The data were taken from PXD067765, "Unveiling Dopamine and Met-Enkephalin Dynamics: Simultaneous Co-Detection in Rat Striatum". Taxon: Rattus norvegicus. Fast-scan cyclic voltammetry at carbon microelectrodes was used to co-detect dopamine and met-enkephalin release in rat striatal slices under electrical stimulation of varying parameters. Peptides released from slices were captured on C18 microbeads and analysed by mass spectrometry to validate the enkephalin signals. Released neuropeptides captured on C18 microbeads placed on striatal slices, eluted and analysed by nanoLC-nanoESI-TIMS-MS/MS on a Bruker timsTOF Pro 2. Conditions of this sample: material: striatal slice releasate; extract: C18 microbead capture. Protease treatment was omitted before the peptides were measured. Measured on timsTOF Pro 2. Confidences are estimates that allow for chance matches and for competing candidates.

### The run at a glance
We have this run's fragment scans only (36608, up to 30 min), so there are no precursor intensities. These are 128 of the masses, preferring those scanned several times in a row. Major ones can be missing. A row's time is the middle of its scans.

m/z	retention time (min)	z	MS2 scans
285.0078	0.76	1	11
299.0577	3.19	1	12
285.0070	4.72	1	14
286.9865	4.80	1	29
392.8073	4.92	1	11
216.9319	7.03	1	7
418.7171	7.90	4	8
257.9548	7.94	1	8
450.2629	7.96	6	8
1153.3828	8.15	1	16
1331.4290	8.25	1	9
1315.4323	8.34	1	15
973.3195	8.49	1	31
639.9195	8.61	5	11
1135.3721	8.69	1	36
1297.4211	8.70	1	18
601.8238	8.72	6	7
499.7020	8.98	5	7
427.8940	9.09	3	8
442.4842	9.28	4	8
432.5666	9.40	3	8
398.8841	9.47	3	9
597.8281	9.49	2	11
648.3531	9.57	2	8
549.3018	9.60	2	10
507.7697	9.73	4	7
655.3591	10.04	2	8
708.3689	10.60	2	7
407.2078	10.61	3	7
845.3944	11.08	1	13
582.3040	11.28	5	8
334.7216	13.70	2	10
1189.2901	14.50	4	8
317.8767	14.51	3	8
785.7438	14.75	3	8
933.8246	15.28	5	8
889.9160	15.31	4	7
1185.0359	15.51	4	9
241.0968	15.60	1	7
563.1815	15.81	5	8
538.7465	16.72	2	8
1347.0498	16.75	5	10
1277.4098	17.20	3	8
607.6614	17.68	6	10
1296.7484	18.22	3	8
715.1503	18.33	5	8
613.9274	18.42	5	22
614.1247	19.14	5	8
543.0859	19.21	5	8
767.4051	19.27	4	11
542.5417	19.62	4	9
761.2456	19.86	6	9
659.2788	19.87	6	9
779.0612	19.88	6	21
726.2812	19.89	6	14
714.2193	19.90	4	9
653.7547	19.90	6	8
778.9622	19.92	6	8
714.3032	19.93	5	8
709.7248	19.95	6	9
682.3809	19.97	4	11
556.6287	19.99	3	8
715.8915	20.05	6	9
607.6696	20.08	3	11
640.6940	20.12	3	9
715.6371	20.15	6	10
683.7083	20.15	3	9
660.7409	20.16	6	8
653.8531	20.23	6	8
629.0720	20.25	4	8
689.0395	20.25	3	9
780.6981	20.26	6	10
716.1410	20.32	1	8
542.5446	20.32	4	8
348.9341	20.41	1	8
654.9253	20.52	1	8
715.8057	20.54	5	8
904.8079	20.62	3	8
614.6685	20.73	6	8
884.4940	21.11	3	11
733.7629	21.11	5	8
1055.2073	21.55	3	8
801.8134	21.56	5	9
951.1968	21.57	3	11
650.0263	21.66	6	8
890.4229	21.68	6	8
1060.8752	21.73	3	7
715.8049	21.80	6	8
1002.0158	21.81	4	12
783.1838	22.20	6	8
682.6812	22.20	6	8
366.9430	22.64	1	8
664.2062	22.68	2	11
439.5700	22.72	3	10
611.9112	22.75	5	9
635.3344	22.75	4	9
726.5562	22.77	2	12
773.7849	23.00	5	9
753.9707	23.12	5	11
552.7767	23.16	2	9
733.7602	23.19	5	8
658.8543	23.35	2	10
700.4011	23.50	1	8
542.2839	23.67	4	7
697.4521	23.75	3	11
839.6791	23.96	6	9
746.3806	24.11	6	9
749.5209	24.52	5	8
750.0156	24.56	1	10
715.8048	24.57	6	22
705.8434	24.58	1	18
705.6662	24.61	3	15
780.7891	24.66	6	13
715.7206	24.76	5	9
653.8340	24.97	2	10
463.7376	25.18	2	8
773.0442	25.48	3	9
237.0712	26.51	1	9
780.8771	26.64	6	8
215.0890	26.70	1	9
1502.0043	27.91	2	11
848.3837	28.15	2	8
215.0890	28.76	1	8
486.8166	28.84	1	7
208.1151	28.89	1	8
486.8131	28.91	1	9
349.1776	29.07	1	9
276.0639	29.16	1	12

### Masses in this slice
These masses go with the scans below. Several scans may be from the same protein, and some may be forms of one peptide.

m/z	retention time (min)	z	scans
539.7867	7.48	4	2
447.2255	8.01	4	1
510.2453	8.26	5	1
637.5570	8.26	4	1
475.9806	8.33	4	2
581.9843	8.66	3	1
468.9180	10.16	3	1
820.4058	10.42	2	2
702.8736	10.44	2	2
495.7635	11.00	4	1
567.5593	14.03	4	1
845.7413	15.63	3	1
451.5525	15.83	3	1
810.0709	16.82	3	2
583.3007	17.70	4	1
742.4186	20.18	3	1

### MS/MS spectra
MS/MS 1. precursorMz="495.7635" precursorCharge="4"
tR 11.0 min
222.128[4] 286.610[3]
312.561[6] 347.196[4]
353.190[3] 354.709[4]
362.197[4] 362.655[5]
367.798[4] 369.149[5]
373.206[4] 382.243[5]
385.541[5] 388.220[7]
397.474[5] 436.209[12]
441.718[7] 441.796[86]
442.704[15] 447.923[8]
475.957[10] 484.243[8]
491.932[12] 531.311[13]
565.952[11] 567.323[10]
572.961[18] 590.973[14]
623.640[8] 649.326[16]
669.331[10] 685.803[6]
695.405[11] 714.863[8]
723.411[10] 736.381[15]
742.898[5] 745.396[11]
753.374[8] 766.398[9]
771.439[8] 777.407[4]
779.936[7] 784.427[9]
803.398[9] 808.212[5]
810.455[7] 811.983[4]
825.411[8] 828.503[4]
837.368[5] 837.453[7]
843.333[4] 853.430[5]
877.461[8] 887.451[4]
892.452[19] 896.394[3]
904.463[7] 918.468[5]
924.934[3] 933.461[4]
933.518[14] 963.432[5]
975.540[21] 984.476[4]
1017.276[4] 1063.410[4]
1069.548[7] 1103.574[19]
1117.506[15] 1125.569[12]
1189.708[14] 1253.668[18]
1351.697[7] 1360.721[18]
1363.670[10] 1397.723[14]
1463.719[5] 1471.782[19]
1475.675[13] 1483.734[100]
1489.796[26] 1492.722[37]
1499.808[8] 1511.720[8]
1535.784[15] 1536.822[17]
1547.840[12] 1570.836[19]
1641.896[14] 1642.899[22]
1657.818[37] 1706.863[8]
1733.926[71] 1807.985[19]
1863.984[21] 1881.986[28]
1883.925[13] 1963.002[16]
ID: no confident match

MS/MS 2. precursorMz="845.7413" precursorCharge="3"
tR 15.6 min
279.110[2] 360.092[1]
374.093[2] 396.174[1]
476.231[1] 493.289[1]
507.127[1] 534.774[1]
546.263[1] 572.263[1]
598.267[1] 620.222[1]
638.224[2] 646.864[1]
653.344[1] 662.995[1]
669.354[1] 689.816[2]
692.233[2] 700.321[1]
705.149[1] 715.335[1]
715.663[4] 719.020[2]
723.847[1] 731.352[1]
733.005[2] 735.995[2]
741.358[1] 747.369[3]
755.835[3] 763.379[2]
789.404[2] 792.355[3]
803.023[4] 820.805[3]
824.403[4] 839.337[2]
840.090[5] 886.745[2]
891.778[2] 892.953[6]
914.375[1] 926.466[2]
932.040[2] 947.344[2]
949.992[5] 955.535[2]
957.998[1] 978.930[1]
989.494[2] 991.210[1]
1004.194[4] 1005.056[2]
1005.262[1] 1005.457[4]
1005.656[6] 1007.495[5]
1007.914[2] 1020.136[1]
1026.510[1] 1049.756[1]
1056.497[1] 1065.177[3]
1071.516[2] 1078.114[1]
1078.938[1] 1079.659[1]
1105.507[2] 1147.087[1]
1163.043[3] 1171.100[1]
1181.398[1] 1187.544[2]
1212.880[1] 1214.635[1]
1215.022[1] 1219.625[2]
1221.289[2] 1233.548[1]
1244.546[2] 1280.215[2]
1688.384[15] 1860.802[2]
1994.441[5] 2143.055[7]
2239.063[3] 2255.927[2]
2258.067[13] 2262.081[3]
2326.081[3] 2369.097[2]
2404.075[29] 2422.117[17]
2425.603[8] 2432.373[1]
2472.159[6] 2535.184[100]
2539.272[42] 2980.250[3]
ID: IPAGSLKNEDTPNRQYLDEDM[Oxidation]L (prob. 0.90)
Fragment ions:
620.22 y5-H2O+
638.22 y5+
669.35 b13++
723.85 y12-CH4SO++
747.37 b14++
755.84 y12++
824.40 p-CH4SO+++
840.09 p-NH3+++
892.95 b16++
914.38 y7+
1007.50 b10-H2O+
1071.52 b19++
1163.04 y20++
2239.06 b20-H2O+
2404.08 b21+
2422.12 y21+
2535.18 p+

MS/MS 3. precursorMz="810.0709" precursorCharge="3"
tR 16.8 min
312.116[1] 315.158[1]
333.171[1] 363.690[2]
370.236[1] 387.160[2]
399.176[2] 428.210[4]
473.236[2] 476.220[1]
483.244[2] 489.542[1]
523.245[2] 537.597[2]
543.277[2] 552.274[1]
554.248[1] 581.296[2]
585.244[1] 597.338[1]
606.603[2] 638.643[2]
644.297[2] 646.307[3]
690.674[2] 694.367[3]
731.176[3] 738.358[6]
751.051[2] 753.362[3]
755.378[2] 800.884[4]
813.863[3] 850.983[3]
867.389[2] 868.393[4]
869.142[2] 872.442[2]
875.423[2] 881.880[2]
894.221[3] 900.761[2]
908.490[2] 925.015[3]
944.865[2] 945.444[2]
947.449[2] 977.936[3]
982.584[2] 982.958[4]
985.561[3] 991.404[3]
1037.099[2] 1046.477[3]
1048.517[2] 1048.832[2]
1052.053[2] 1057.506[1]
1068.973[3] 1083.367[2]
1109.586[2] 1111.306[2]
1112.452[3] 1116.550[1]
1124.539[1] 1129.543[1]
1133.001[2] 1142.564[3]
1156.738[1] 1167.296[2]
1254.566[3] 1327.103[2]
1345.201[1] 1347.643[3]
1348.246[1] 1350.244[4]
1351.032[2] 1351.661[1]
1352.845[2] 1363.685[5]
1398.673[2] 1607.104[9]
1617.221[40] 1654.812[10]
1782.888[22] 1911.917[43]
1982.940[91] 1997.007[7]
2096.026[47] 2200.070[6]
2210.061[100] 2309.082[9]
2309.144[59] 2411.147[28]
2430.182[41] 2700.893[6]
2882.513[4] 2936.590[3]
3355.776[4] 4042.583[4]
ID: ASQSVHEQPTKGLSGFQEALNVT (prob. 0.85); alternatively anything else (prob. 0.15)
Fragment ions:
315.16 y3-H2O+
333.17 y3+
428.21 int. EALN
473.24 b5+
867.39 b8+
982.96 b19-H2O++
1048.52 b20++
1363.69 b13+
1654.81 b16+
1782.89 b17+
1911.92 b18+
1982.94 b19+
2096.03 b20+
2210.06 b21+
2309.14 b22+

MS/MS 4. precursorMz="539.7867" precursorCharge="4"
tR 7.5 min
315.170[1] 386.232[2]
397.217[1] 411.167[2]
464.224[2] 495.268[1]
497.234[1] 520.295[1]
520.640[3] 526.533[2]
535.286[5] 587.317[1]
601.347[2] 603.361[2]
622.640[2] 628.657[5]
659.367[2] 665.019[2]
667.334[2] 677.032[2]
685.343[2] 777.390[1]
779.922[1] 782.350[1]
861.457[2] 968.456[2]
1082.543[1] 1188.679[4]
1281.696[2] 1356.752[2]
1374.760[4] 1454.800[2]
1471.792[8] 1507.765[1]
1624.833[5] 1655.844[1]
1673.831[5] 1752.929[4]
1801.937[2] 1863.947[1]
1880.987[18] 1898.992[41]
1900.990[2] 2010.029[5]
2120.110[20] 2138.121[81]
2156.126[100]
ID: EKPKDSPGEAKKEEAKEKK (prob. 0.99)
Fragment ions:
386.23 y3-H2O+
495.27 y8++
520.30 y14+++
535.29 p-H2O++++
601.35 y16+++
603.36 y5+
659.37 y11++
667.33 b6-H2O+
685.34 b6+
777.39 b14++
779.92 y14++
861.46 y7+
968.46 b9+
1188.68 y10+
1356.75 y12-H2O+
1374.76 y12+
1454.80 y13-NH3+
1471.79 y13+
1624.83 b15+
1655.84 y15-H2O+
1673.83 y15+
1752.93 b16+
1801.94 y16+
1863.95 b17-H2O+
1880.99 y17-H2O+
1898.99 y17+
2010.03 b18+
2156.13 p+

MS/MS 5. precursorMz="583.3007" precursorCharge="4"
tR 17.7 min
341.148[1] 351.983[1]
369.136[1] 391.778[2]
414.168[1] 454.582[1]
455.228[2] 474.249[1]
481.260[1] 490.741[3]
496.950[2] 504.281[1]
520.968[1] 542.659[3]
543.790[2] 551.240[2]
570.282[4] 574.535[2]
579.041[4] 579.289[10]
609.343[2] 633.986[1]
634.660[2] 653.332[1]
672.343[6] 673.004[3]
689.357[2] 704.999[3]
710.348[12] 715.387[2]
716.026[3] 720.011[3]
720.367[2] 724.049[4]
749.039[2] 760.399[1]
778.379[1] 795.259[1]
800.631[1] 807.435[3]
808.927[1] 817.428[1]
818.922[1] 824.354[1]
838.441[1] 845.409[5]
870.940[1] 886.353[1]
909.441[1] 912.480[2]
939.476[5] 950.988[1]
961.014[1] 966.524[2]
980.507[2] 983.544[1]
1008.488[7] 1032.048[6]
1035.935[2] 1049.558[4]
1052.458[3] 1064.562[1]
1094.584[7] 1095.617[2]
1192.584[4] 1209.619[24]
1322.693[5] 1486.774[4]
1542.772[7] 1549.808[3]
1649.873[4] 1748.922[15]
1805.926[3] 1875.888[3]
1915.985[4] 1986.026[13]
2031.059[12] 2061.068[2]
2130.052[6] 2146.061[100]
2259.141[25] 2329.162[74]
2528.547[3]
ID: ALNDRFAGYIDKVRQLEAHN (prob. 0.99)
Fragment ions:
341.15 y3+
570.28 b5+
579.04 p-NH3++++
579.29 p-NH3++++ isotope
653.33 y11-NH3++
716.03 y18+++
807.44 y14++
817.43 a8+
845.41 b8+
966.52 y8+
1008.49 b9+
1064.56 y18-H2O++
1094.58 y9+
1192.58 y10-NH3+
1209.62 y10+
1322.69 y11+
1542.77 y13+
2061.07 b18+
2146.06 y18+
2259.14 y19+

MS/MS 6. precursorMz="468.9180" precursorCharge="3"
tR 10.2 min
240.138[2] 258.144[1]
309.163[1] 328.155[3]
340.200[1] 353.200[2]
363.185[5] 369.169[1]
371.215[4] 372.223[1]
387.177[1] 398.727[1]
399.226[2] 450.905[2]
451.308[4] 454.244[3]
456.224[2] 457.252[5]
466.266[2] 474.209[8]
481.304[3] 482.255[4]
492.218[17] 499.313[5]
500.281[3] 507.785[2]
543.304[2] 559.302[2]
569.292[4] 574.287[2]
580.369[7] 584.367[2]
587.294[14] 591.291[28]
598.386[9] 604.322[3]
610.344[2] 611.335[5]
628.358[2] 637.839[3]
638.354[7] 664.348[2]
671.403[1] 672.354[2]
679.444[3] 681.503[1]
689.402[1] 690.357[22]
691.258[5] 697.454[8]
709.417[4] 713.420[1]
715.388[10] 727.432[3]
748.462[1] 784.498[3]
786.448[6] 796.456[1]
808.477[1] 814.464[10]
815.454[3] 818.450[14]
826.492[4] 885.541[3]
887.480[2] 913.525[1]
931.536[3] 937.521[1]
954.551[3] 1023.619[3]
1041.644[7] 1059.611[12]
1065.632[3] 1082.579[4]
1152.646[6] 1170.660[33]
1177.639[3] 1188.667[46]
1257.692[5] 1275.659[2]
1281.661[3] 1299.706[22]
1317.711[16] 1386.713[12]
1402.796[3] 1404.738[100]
ID: SEEKIKVVEKSE (prob. 0.99)
Fragment ions:
258.14 int. EK
363.19 y3+
369.17 int. EEK-H2O
387.18 int. EEK
398.73 b7-H2O++
399.23 b7-NH3++
466.27 y8++
474.21 b4+
492.22 y4+
499.31 int. EKIK
559.30 a5+
569.29 b5-H2O+
587.29 b5+
591.29 y5+
672.35 y6-H2O+
690.36 y6+
715.39 b6+
796.46 b7-H2O+
814.46 b7+
815.45 b7+ isotope
818.45 y7+
913.53 b8+
931.54 y8+
1059.61 y9+
1152.65 b10-H2O+
1170.66 b10+
1188.67 y10+
1257.69 b11+
1299.71 y11-H2O+
1317.71 y11+
1404.74 p+

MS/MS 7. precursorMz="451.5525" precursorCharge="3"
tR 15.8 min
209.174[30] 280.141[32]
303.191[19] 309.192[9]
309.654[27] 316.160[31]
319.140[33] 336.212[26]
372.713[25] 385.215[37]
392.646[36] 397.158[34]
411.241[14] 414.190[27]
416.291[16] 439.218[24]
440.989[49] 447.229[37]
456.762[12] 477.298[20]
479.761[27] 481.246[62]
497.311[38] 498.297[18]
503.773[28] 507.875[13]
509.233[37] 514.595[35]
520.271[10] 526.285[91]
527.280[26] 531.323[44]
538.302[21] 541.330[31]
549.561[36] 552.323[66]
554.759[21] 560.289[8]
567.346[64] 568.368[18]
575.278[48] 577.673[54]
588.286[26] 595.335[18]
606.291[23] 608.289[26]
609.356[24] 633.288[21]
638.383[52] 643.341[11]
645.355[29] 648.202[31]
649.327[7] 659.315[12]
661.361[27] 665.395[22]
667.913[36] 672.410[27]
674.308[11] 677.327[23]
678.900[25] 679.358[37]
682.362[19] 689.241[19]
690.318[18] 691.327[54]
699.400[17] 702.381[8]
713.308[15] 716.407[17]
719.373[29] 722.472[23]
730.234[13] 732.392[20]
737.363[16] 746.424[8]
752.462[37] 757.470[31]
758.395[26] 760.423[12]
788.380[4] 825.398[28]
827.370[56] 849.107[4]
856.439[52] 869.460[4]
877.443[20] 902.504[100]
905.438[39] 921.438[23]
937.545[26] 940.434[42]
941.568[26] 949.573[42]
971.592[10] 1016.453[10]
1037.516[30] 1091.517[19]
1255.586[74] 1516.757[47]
ID: PFAPLHGGGSLHY (prob. 0.90)
Fragment ions:
316.16 b3+
319.14 y2+
414.19 y8++
498.30 a5+
526.29 b5+
527.28 b5+ isotope
554.76 y11++
633.29 y6+
645.36 b6-H2O+
690.32 y7+
702.38 b7-H2O+
827.37 y8+
921.44 b10+
940.43 y9+
1037.52 y10+
1255.59 y12+

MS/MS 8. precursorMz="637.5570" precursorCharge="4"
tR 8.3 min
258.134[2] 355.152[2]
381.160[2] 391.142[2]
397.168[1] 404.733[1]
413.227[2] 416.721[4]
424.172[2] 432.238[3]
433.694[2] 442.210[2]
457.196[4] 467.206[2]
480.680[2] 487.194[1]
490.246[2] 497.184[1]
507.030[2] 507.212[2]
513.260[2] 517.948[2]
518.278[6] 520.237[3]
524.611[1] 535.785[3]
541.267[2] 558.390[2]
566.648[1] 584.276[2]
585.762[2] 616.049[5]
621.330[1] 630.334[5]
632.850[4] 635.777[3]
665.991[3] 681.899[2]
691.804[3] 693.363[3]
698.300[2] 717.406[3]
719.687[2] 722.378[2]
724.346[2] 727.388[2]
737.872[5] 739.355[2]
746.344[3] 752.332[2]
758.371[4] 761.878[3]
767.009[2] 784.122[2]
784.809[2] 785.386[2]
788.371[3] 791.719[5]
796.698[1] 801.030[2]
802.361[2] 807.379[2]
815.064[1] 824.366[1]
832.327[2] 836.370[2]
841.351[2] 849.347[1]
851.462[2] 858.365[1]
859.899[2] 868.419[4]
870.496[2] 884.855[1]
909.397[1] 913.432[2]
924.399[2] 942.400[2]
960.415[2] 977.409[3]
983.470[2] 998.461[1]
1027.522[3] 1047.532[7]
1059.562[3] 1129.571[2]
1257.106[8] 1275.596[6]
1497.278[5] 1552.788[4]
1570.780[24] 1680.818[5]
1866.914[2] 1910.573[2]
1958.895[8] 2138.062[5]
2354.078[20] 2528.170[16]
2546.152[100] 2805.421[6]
ID: SSTDQKDSQPSEKAPEDKAAKGDK (prob. 0.90)
Fragment ions:
391.14 b4+
416.72 y8++
480.68 b9-NH3++
518.28 y5+
717.41 y7+
719.69 y20+++
791.72 y22+++
801.03 b23+++
832.33 b8-NH3+
849.35 b8+
858.37 b16++
977.41 b9+
1129.57 y11+
1552.79 y15-H2O+
1570.78 y15+
1680.82 y16-H2O+
1958.90 b18+

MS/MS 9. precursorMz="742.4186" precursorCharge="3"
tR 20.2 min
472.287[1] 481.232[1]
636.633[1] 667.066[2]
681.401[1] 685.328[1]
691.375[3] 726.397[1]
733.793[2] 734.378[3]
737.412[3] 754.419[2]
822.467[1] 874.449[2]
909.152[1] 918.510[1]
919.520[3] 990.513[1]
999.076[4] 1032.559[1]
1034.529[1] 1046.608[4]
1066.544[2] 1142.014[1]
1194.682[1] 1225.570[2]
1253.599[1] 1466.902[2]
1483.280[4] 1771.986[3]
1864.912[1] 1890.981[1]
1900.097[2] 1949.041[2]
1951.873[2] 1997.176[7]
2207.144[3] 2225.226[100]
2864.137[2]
ID: NNPKELQELLKNISGSVTLK (prob. 0.90)
Fragment ions:
691.38 y7+
874.45 b16-H2O++
918.51 y9+
999.08 y18++
1046.61 y10+
1066.54 b9+
1771.99 y16+
1900.10 y17+
1949.04 b18-NH3+
1997.18 y18+
2225.23 p+

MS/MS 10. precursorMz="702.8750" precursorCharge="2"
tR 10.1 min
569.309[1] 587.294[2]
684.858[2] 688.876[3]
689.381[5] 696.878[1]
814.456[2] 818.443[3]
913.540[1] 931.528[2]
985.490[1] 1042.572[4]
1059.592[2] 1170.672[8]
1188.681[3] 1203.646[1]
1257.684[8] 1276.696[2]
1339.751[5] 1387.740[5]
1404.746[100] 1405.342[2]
Same neutral mass as scan 6, in a different charge state and at about the same time. Recurring here: that scan's b7+, b8+, b10+, b11+, y7+, y8+, y9+ and y10+.
ID: SEEKIKVVEKSE (prob. 0.99)
Fragment ions:
569.31 b5-H2O+
587.29 b5+
814.46 b7+
818.44 y7+
913.54 b8+
931.53 y8+
1042.57 b9+
1059.59 y9+
1170.67 b10+
1188.68 y10+
1257.68 b11+
1404.75 p+

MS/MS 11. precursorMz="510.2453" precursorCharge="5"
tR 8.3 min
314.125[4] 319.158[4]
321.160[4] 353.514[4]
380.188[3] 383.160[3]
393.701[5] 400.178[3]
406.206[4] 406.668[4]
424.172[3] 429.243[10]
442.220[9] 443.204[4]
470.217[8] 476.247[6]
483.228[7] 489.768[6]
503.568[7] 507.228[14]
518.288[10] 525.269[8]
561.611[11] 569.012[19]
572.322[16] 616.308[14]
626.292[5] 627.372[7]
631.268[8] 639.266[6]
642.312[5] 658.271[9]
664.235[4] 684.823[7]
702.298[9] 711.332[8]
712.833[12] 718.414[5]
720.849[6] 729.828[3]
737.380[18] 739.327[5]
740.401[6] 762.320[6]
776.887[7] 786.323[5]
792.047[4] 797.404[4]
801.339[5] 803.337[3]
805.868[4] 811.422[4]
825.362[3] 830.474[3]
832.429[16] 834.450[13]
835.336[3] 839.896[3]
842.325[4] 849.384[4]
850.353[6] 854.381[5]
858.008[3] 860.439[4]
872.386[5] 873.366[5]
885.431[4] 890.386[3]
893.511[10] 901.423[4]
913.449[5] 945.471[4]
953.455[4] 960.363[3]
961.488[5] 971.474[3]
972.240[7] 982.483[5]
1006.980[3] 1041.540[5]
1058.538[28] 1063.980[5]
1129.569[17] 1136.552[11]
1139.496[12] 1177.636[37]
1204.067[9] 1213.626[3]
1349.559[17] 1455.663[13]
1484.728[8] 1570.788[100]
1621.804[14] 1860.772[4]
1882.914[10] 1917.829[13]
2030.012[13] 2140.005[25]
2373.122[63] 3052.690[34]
Same neutral mass as scan 8, at another charge and at about the same time. The peaks in common include that scan's y5+, y11+ and y15+.
ID: SSTDQKDSQPSEKAPEDKAAKGDK (prob. 0.99)
Fragment ions:
319.16 y3+
321.16 y9+++
353.51 y10+++
400.18 int. SQPS
429.24 y4-H2O+
442.22 int. PSEK
470.22 int. PEDK
518.29 y5+
737.38 y14++
762.32 b7+
776.89 y15-H2O++
832.43 y8+
849.38 b16-H2O++
960.36 b9-NH3+
961.49 y9+
1058.54 y10+
1129.57 y11+
1136.55 y21++
1570.79 y15+
1882.91 y18-H2O+
2140.01 y20-NH3+
2373.12 y22+

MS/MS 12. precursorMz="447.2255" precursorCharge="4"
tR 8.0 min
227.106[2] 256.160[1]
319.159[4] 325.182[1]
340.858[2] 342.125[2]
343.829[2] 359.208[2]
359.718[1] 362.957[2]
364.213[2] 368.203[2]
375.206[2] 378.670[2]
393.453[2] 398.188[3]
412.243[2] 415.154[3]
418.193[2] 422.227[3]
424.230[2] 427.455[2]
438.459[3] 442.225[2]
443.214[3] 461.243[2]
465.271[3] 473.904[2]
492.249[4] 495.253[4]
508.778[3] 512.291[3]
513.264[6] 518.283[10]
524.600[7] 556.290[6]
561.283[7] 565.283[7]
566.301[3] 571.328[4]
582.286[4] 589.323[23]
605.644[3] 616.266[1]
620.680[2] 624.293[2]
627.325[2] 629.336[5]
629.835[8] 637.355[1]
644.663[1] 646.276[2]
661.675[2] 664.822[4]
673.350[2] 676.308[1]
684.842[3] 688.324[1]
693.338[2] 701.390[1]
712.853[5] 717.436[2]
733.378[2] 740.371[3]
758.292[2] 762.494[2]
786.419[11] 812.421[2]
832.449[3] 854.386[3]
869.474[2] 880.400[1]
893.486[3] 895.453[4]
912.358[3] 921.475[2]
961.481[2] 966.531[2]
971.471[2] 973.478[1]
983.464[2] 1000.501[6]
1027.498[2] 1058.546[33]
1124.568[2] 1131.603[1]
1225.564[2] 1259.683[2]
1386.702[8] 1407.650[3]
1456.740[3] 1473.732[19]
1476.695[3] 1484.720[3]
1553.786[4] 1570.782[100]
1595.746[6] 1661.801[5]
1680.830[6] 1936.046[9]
Compared with scan 11, this peptide measures about 761.32 Da lighter. Shared peaks include that scan's y3+, y5+, y9+, y10+ and y15+.
ID: SQPSEKAPEDKAAKGDK (prob. 0.99)
Fragment ions:
319.16 y3+
342.13 int. PED
359.21 y7++
393.45 y15++++
442.23 int. PSEK
513.26 int. PSEKA
518.28 y5+
556.29 y11-H2O++
565.28 y11++
571.33 y6-H2O+
589.32 y6+
629.34 y12++
684.84 y13-H2O++
717.44 y7+
832.45 y8+
961.48 y9+
1058.55 y10+
1386.70 y13+
1456.74 y14-NH3+
1473.73 y14+
1553.79 y15-NH3+
1570.78 y15+
1680.83 y16-H2O+

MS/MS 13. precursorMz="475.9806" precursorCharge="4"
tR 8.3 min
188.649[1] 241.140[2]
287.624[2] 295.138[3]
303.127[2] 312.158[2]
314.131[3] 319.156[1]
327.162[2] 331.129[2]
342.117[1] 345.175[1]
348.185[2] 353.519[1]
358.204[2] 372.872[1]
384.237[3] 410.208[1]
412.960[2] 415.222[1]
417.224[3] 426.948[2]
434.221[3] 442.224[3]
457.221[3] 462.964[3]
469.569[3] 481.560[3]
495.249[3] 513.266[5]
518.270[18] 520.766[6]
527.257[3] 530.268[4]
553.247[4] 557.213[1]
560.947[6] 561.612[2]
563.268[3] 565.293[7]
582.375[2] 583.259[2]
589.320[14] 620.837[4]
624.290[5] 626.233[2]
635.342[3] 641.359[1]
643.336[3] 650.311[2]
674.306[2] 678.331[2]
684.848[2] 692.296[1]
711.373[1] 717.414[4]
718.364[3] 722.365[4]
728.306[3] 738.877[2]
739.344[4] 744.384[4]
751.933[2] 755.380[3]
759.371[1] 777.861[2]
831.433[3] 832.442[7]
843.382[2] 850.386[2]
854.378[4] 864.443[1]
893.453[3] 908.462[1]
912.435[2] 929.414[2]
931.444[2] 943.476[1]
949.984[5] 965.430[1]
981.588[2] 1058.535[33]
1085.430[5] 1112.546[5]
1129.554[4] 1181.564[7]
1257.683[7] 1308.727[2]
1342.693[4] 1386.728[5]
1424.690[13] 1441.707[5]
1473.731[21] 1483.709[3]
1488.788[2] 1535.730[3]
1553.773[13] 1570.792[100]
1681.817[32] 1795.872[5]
Relative to scan 12, the neutral mass is about 115.02 Da heavier. Shared peaks include that scan's y5+, y6+, y8+, y10+, y11++, y13+, y14+ and y15+.
ID: DSQPSEKAPEDKAAKGDK (prob. 0.99)
Fragment ions:
303.13 a3+
314.13 int. PSE
319.16 y3+
327.16 int. SEK-H2O
331.13 b3+
345.18 int. SEK
353.52 y10+++
442.22 int. PSEK
513.27 int. PSEKA
518.27 y5+
520.77 y10-H2O++
565.29 y11++
589.32 y6+
620.84 y12-NH3++
626.23 b6-H2O+
684.85 y13-H2O++
692.30 b13++
717.41 y7+
832.44 y8+
843.38 b8+
893.45 y17++
943.48 y9-H2O+
1058.54 y10+
1112.55 y11-NH3+
1129.55 y11+
1257.68 y12+
1386.73 y13+
1473.73 y14+
1553.77 y15-NH3+
1570.79 y15+
1681.82 y16-NH3+

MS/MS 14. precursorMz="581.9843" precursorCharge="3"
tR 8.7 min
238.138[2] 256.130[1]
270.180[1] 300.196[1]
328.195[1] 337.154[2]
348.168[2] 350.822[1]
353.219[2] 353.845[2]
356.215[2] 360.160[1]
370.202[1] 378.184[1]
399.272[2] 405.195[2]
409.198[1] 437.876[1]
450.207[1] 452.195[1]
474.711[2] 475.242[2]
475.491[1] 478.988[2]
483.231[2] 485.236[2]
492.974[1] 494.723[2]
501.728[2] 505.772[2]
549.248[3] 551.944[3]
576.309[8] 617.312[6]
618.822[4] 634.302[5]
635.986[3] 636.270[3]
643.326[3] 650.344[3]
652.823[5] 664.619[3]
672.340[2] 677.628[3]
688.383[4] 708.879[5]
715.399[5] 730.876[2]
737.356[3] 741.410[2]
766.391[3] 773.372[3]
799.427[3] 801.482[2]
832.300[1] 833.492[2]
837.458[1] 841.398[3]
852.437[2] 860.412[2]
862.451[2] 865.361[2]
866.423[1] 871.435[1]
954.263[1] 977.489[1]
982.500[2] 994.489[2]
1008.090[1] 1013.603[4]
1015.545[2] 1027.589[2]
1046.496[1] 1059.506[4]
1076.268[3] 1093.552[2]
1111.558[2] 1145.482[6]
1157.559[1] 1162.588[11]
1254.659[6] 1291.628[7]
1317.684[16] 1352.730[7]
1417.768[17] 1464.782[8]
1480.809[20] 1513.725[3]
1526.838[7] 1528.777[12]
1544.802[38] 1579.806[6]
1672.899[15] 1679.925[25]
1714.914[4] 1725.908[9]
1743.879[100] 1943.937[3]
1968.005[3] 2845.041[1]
ID: AKQVQAERM[Oxidation]SPGGKLK (prob. 0.90)
Fragment ions:
300.20 y6++
328.20 b3+
485.24 int. QAER
576.31 p-NH3+++
708.88 y13++
799.43 b15++
1317.68 y12+
1480.81 y14-CH4SO+
1544.80 y14+
1579.81 b15-H2O+
1672.90 y15+

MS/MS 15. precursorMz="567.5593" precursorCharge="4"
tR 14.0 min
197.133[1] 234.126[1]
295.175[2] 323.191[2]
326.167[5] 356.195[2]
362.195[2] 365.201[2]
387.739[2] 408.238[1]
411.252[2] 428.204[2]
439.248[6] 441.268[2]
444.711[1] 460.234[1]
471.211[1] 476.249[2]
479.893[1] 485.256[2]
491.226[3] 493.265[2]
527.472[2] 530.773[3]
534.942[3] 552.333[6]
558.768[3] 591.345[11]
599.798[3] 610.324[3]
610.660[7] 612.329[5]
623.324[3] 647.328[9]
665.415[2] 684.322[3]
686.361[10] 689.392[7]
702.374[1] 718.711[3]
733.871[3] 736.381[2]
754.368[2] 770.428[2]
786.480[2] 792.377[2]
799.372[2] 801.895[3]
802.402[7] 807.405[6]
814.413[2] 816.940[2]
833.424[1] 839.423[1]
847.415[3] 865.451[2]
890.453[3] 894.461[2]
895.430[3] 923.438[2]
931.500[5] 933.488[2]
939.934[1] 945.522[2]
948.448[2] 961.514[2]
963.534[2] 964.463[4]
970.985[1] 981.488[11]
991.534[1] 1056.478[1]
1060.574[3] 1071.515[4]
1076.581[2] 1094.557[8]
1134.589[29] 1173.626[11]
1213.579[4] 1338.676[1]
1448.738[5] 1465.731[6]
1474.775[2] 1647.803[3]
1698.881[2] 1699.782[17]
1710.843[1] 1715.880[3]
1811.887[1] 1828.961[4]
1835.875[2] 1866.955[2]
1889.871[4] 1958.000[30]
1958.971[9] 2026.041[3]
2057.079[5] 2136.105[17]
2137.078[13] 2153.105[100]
ID: LPVELLHENKLSSSETKNTK (prob. 0.99)
Fragment ions:
326.17 int. PVE
362.20 y3+
411.25 a4+
439.25 b4+
491.23 y9++
493.27 int. ELLH
534.94 y14+++
552.33 b5+
591.35 y5+
610.32 y16+++
665.42 b6+
686.36 y18+++
689.39 int. PVELLH
702.37 y6-H2O+
718.71 y19+++
801.90 y14++
807.41 y7+
894.46 y8+
931.50 b8+
964.46 y9-NH3+
970.99 y17-NH3++
981.49 y9+
1076.58 y10-H2O+
1094.56 y10+
1173.63 b10+
1448.74 y13-NH3+
1465.73 y13+
1698.88 y15-NH3+
1715.88 y15+
1811.89 y16-NH3+
1828.96 y16+
1958.00 y17+
2057.08 y18+
2136.11 y19-H2O+
2137.08 y19-NH3+

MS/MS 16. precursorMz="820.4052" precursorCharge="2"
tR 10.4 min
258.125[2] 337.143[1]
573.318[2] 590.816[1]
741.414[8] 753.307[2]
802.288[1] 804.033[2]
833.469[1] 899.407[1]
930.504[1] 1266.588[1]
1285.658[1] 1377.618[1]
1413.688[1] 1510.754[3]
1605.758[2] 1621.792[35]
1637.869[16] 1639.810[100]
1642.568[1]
ID: EPQESEAKPAPTEVK (prob. 0.90)
Fragment ions:
337.14 b3-H2O+
573.32 y5+
741.41 y7+
753.31 b7-H2O+
899.41 b8+
1285.66 y12+
1377.62 b13-NH3+
1413.69 y13+
1510.75 y14+
1639.81 p+

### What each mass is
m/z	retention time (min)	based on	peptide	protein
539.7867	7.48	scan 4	EKPKDSPGEAKKEEAKEKK	Nefh
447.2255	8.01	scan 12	SQPSEKAPEDKAAKGDK	Nefh
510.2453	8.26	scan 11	SSTDQKDSQPSEKAPEDKAAKGDK	Nefh
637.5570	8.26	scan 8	SSTDQKDSQPSEKAPEDKAAKGDK	Nefh
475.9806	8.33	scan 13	DSQPSEKAPEDKAAKGDK	Nefh
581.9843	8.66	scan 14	AKQVQAERM[Oxidation]SPGGKLK	Rtn3
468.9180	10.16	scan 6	SEEKIKVVEKSE	Nefh
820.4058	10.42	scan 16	EPQESEAKPAPTEVK	Ncam1
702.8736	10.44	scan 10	SEEKIKVVEKSE	Nefh
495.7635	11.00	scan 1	no label	-
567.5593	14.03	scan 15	LPVELLHENKLSSSETKNTK	Rtn3
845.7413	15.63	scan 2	IPAGSLKNEDTPNRQYLDEDM[Oxidation]L	Scg2
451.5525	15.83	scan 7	PFAPLHGGGSLHY	Nefh
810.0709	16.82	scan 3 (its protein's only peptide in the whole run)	ASQSVHEQPTKGLSGFQEALNVT	Tnik (rests on one peptide)
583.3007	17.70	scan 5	ALNDRFAGYIDKVRQLEAHN	Nefh
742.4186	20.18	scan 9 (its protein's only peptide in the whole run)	NNPKELQELLKNISGSVTLK	Pals2 (rests on one peptide)

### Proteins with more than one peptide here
- Scans 4, 5, 6, 7, 8, 10, 11, 12 and 13: 7 peptides of Neurofilament heavy polypeptide (Nefh, P16884). These scans cover residues 14-26, 100-119, 436-447, 932-950 and 1049-1072 of its 1072 residues.
- Scans 14 and 15: 2 peptides of Reticulon-3 (Rtn3, Q6RJR6). These scans cover residues 615-634 and 670-685 of its 940 residues.